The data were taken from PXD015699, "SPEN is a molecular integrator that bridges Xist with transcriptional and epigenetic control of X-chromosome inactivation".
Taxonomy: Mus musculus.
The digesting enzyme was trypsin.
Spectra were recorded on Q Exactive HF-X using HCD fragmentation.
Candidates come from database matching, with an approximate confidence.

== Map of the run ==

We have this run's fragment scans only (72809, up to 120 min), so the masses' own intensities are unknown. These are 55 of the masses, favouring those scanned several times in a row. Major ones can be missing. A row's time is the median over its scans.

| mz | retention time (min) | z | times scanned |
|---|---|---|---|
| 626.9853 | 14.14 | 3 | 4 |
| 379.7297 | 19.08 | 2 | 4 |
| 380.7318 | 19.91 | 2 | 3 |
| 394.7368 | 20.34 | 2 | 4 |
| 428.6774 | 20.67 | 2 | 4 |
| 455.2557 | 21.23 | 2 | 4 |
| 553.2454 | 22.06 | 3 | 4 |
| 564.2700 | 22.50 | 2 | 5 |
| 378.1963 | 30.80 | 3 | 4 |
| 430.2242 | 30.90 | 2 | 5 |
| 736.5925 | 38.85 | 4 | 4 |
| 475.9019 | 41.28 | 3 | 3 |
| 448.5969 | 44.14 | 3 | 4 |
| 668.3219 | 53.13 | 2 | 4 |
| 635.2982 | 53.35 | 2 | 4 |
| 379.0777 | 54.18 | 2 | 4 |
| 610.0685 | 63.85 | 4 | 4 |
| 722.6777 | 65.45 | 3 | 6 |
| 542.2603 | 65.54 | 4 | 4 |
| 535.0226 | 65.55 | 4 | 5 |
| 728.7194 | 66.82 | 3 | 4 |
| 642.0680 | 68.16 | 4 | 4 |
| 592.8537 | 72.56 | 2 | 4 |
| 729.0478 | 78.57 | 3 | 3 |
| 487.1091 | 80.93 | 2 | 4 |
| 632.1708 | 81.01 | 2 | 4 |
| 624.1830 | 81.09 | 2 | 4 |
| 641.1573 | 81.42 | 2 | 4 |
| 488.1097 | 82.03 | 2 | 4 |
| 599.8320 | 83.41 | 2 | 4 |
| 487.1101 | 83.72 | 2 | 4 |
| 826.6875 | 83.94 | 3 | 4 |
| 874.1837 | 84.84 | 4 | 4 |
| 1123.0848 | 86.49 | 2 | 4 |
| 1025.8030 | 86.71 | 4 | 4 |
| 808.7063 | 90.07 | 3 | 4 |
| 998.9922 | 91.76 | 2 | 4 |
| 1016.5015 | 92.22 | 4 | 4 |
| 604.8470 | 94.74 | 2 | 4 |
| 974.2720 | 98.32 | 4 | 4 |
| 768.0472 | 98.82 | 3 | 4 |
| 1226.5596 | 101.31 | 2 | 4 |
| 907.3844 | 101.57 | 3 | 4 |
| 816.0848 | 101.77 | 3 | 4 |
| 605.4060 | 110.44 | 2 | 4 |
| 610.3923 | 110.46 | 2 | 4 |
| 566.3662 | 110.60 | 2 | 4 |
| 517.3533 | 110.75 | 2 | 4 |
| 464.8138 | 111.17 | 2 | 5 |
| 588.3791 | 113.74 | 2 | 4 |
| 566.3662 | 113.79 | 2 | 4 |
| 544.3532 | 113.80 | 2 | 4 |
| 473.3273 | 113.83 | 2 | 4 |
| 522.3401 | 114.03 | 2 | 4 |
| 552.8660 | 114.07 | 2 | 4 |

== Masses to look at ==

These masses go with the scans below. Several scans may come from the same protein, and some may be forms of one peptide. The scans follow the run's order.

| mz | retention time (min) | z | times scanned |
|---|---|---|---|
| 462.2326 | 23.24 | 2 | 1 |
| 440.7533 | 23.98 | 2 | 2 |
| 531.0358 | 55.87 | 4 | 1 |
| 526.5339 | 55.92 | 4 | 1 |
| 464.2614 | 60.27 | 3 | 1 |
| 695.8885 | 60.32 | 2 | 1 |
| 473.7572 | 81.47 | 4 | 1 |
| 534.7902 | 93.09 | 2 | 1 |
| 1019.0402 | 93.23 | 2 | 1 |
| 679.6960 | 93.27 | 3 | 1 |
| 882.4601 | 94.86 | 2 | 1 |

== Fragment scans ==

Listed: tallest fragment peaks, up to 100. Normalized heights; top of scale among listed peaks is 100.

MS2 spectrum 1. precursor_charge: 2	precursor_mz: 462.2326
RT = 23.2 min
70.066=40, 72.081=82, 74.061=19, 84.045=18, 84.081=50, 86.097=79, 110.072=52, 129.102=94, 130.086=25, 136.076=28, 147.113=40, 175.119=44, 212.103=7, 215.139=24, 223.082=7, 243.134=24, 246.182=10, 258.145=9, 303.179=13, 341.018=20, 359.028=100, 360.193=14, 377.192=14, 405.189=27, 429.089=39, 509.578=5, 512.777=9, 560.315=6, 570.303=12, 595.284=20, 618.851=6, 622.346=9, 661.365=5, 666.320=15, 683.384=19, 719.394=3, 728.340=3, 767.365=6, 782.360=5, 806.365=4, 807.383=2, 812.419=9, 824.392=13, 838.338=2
Labelled peaks: 129.102 a2, 72.081 imm(V), 175.119 y1, 136.076 imm(Y), 595.284 y4, 74.061 imm(T), 84.045 imm(E-H2O), 666.320 y5, 824.392 y7, 303.179 y2, 258.145 b3, 767.365 y6
Call: VGTAYEQR (0.99)

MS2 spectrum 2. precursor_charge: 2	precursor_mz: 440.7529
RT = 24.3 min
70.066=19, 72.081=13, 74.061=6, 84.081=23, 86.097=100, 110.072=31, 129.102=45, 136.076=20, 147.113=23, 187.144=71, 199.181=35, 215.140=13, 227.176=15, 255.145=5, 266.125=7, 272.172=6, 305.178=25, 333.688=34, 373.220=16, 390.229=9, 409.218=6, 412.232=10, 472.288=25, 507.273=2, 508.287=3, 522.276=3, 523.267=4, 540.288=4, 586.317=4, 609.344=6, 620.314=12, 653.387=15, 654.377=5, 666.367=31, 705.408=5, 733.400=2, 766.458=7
Labelled peaks: 86.097 imm(L/I), 187.144 a2, 333.688 y6^2, 110.072 imm(H), 666.367 y6, 472.288 y4, 305.178 y5^2, 70.066 imm(P), 373.220 y3, 72.081 imm(V), 215.140 b2, 390.229 y7^2, 409.218 b4, 272.172 y2, 74.061 a1, 255.145 y2-NH3, 508.287 b5
Call: TLGHVTPR (0.99)

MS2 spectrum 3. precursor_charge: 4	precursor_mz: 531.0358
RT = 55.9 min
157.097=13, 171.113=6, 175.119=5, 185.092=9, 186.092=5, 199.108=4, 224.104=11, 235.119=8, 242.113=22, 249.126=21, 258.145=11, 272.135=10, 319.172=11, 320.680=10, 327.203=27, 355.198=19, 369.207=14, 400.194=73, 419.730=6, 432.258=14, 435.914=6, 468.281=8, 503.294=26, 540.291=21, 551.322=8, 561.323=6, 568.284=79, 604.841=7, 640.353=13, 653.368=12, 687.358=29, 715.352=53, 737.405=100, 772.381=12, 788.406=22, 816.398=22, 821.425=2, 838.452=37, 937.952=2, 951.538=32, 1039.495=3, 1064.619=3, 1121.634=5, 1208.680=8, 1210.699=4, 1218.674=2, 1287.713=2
Labelled peaks: 737.405 y7, 568.284 b5, 400.194 b3, 715.352 b6, 838.452 y8, 951.538 y9, 687.358 a6, 503.294 y5, 816.398 b7, 788.406 a7, 242.113 int(PSG), 249.126 b4^2, 540.291 a5, 355.198 int(PSGI), 369.207 y7^2, 432.258 y4, 157.097 int(PS-CO), 640.353 y6, 653.368 y13^2, 319.172 y3, 224.104 int(PSG-H2O), 258.145 int(SGI), 272.135 b2, 320.680 y6^2, 185.092 int(PS), 1208.680 y12, 235.119 int(PH), 468.281 int(PSGIL), 604.841 y12^2, 561.323 y11^2, 435.914 y13^3, 171.113 int(GI), 419.730 y8^2, 1121.634 y11, 175.119 y1, 199.108 int(TP), 1064.619 y10, 1039.495 b10-H2O, 821.425 y8-NH3, 1287.713 y13-H2O
Call: RDQPAFTPSGILTPHALGSR (0.99)

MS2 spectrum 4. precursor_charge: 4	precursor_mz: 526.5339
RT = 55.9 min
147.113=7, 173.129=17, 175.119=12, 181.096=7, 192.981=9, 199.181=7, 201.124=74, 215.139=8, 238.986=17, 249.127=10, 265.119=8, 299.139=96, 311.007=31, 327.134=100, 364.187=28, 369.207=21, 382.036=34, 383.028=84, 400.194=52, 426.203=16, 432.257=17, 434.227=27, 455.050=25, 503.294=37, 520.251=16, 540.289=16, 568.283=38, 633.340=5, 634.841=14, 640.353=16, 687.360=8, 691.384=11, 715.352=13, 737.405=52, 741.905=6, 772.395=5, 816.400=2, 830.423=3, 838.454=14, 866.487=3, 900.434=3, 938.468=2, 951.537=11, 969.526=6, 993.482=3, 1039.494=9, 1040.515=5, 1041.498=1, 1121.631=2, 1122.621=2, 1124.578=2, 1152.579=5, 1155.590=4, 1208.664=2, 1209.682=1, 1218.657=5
Against scan 3, this peptide measures about 18.01 Da lighter. Shared peaks include scan 3's y1, y4, y5, y6, y7, y7^2, y8 and y9.
Labelled peaks: 737.405 y7, 400.194 b3, 568.283 b5, 503.294 y5, 369.207 y7^2, 432.257 y4, 520.251 b10^2, 540.289 a5, 640.353 y6, 838.454 y8, 715.352 b6, 175.119 y1, 951.537 y9, 249.127 b4^2, 1039.494 b10, 687.360 a6, 1152.579 b11, 633.340 b12^2, 816.400 b7, 1124.578 a11
Call: RDQPAFTPS(-18.01)GILTPHALGSR (0.70); else RDQPAFT(-18.01)PSGILTPHALGSR (0.15); else something unlisted (0.15)
Positional isomers that this scan does not fully resolve.

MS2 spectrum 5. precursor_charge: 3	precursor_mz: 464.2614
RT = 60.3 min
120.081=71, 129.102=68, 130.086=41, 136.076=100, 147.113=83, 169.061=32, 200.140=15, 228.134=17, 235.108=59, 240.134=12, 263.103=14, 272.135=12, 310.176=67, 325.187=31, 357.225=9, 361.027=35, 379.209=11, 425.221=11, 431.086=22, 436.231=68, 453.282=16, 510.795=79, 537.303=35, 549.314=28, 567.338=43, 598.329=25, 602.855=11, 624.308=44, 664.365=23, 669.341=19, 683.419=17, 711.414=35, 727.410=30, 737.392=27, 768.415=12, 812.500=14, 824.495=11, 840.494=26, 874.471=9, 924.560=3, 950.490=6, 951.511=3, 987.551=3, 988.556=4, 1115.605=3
Labelled peaks: 136.076 imm(Y), 147.113 y1, 510.795 y8^2, 129.102 y1-H2O, 310.176 y2, 624.308 b6-H2O, 567.338 y9^2, 130.086 y1-NH3, 537.303 y4, 169.061 b2-H2O, 737.392 b7-H2O, 228.134 int(NI), 453.282 y7^2, 200.140 int(NI-CO), 272.135 int(DR), 602.855 y10^2
Call: EGAIDRLVNIYK (0.99)

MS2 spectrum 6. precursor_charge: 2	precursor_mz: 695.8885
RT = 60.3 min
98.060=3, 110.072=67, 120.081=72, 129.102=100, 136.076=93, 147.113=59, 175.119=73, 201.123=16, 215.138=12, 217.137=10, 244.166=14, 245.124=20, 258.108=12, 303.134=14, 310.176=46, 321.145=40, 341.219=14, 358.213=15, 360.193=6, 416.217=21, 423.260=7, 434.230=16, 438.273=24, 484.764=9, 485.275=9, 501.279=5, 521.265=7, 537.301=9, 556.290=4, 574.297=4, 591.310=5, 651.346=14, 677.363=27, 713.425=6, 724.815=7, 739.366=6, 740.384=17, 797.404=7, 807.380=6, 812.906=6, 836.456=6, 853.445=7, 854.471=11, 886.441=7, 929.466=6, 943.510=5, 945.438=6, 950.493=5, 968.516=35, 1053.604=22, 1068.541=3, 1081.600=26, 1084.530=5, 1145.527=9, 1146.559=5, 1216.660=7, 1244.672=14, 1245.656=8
The same neutral mass as scan 5, at another charge and at about the same time. The peaks in common include scan 5's y1, y2 and y4.
Labelled peaks: 129.102 y1-H2O, 136.076 imm(Y), 147.113 y1, 310.176 y2, 968.516 b9, 1081.600 b10, 1053.604 a10, 1244.672 b11, 258.108 b3, 854.471 b8, 484.764 b9^2, 537.301 y4, 1216.660 a11, 423.260 y3, 836.456 b8-H2O
Call: EGAIDRLVNIYK (0.90)

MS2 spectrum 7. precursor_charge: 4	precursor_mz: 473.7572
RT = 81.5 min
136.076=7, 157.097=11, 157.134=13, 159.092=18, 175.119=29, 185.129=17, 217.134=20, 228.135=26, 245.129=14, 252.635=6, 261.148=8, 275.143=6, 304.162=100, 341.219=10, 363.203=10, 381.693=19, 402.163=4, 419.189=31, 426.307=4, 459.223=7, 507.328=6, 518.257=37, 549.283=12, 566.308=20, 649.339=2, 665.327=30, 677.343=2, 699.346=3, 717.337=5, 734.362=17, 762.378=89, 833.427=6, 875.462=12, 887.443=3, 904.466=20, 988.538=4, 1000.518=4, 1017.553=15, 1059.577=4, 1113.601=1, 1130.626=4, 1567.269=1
Labelled peaks: 304.162 y2, 762.378 y6, 518.257 y4, 419.189 y3, 665.327 y5, 175.119 y1, 228.135 int(GVA), 217.134 int(PF-CO), 904.466 b8, 381.693 y6^2, 159.092 imm(W), 734.362 b6, 185.129 int(AL), 1017.553 b9, 245.129 int(PF), 157.134 int(AL-CO), 875.462 y7, 549.283 b4, 157.097 int(GV), 363.203 b3, 341.219 int(GVAL), 459.223 int(PFVD), 136.076 imm(Y), 275.143 b4^2, 833.427 b7, 717.337 b6-NH3, 1130.626 b10, 988.538 y8, 1000.518 b9-NH3, 402.163 y3-NH3, 1059.577 y9, 887.443 b8-NH3, 677.343 b5, 1113.601 b10-NH3
Call: KYAWQGVALLPFVDER (0.99)

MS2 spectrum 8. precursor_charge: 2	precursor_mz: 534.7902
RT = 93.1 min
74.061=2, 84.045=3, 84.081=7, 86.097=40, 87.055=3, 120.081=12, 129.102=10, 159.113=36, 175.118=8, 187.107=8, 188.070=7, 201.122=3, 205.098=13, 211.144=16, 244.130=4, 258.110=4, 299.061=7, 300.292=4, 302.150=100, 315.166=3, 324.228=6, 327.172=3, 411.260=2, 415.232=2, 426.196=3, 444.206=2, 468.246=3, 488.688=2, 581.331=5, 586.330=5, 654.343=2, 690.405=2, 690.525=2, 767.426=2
Labelled peaks: 302.150 y2, 86.097 imm(L/I), 159.113 a2, 211.144 int(PL), 205.098 y1, 187.107 b2, 324.228 int(PLL), 244.130 b3, 258.110 int(GAE), 84.045 imm(E-H2O), 426.196 b5-H2O, 315.166 b4, 654.343 b7, 415.232 y3, 444.206 b5, 767.426 b8
Call: SVGAEPLLPW (0.99)

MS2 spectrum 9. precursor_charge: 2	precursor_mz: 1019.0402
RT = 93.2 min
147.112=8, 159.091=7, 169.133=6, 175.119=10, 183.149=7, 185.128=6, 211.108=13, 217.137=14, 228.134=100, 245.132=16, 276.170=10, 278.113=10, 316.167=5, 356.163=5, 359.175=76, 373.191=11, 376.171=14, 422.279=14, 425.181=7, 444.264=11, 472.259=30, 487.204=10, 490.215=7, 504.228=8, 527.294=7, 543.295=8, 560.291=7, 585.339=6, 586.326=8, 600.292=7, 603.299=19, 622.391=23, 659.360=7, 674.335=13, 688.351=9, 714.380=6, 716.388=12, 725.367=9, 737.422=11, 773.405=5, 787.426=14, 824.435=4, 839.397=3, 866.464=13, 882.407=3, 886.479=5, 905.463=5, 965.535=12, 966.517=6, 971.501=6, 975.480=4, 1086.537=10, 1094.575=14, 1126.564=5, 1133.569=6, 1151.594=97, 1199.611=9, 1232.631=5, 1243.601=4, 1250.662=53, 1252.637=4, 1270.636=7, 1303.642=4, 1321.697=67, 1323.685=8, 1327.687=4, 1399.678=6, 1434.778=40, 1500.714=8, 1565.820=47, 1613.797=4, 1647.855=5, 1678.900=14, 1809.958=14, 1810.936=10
Labelled peaks: 228.134 b2, 1151.594 y10, 359.175 b3, 1321.697 y12, 1250.662 y11, 1565.820 y14, 1434.778 y13, 472.259 b4, 622.391 y5, 603.299 b5, 245.132 int(MI), 376.171 int(MIM), 422.279 y3, 1678.900 y15, 787.426 b7, 217.137 int(MI-CO), 1809.958 y16, 1094.575 y9, 211.108 b2-NH3, 866.464 y7, 716.388 b6, 965.535 y8, 444.264 a4, 737.422 y6, 373.191 int(QMI), 276.170 int(FK), 147.112 y1, 504.228 int(QMIM), 185.128 int(LA), 1133.569 y10-H2O, 316.167 int(MLA), 905.463 y16^2, 886.479 b8, 1232.631 y11-H2O
Call: VQMIMLAVGEVEDSIFKK (0.99)

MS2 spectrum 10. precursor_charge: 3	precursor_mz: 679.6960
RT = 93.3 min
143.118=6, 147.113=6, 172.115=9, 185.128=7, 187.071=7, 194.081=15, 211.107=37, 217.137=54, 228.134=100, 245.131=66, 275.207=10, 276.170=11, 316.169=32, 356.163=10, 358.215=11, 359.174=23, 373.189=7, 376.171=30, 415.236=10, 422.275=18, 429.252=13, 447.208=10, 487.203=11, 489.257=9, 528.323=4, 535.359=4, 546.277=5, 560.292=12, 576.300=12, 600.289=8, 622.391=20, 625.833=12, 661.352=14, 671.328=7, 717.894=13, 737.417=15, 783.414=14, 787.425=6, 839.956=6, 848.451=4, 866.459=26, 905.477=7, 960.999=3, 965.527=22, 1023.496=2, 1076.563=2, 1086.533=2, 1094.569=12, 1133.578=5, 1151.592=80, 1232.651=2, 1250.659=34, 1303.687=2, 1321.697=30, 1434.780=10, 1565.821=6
Same neutral mass as scan 9, in a different charge state and at about the same time. Shared peaks include that scan's y8, y9, y10, y11, y12, y13, y14 and y16^2.
Labelled peaks: 228.134 b2, 1151.592 y10, 245.131 int(MI), 217.137 int(MI-CO), 211.107 b2-NH3, 1250.659 y11, 316.169 int(MLA), 1321.697 y12, 376.171 int(MIM), 866.459 y7, 359.174 b3, 965.527 y8, 622.391 y5, 422.275 y3, 737.417 y6, 783.414 y14^2, 661.352 y12^2, 717.894 y13^2, 429.252 int(IMLA), 576.300 y10^2, 625.833 y11^2, 1094.569 y9, 276.170 int(FK), 358.215 int(IML), 415.236 int(MLAV), 1434.780 y13, 275.207 y2, 489.257 int(MIML), 905.477 y16^2, 187.071 int(GE), 373.189 int(QMI), 185.128 int(LA), 1565.821 y14, 147.113 y1, 839.956 y15^2, 787.425 b7, 1133.578 y10-H2O, 535.359 y4, 848.451 y7-H2O, 960.999 y17-NH3^2, 1076.563 y9-H2O, 1232.651 y11-H2O, 1303.687 y12-H2O
Call: VQMIMLAVGEVEDSIFKK (0.99)

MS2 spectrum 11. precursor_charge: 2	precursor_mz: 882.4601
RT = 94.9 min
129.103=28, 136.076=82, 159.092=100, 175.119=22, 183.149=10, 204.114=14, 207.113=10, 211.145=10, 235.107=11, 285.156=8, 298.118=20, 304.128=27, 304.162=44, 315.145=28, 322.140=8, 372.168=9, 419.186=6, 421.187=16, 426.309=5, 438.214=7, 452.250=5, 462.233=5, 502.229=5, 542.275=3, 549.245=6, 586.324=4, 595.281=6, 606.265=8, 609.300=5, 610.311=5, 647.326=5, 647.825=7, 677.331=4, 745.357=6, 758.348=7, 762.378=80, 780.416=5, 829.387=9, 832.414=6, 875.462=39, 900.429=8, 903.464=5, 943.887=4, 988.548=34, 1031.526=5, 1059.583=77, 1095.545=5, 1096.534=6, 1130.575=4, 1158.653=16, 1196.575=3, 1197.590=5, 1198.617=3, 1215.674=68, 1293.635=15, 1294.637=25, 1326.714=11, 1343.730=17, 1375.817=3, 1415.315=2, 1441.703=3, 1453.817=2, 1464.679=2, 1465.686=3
Against scan 7, this peptide measures about 128.09 Da lighter. Shared peaks include scan 7's y1, y2, y3, y6, y7, y8 and y9. Shifted by that mass: that scan's b3 to 235.107 (b2 here), b4 to 421.187 (b3 here), b5 to 549.245 (b4 here), b6 to 606.265 (b5 here).
Labelled peaks: 159.092 imm(W), 136.076 imm(Y), 762.378 y6, 1059.583 y9, 1215.674 y11, 304.162 y2, 875.462 y7, 988.548 y8, 315.145 int(WQ), 175.119 y1, 1343.730 y12, 1158.653 y10, 421.187 b3, 235.107 b2, 1326.714 y12-NH3, 207.113 a2, 211.145 int(LP), 183.149 int(LP-CO), 372.168 int(WQG), 606.265 b5, 285.156 int(QGV), 419.186 y3, 745.357 y6-NH3, 549.245 b4
Call: YAWQGVALLPFVDER (0.99)

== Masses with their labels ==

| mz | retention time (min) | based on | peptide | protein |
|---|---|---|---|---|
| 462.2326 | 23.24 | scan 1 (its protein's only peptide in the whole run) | VGTAYEQR | Wrap73 (rests on one peptide) |
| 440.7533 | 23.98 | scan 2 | TLGHVTPR | Xrn2 |
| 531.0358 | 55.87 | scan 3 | RDQPAFTPSGILTPHALGSR | Xrn2 |
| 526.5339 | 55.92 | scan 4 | RDQPAFTPS(-18.01)GILTPHALGSR (site uncertain) | Xrn2 |
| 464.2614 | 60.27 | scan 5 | EGAIDRLVNIYK | Xrn2 |
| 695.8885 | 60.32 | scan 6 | EGAIDRLVNIYK | Xrn2 |
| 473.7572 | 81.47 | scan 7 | KYAWQGVALLPFVDER | Xrn2 |
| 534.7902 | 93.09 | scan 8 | SVGAEPLLPW | Xrn2 |
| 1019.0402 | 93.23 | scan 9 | VQMIMLAVGEVEDSIFKK | Xrn2 |
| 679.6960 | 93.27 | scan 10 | VQMIMLAVGEVEDSIFKK | Xrn2 |
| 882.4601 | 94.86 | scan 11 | YAWQGVALLPFVDER | Xrn2 |

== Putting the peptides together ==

- Scans 2, 3, 4, 5, 6, 7, 8, 9, 10 and 11: 7 peptides of 5'-3' exoribonuclease 2 (Xrn2, Q9DBR1). These scans cover residues 357-368, 389-406, 427-446, 641-656, 817-824 and 884-893 of its 951 residues.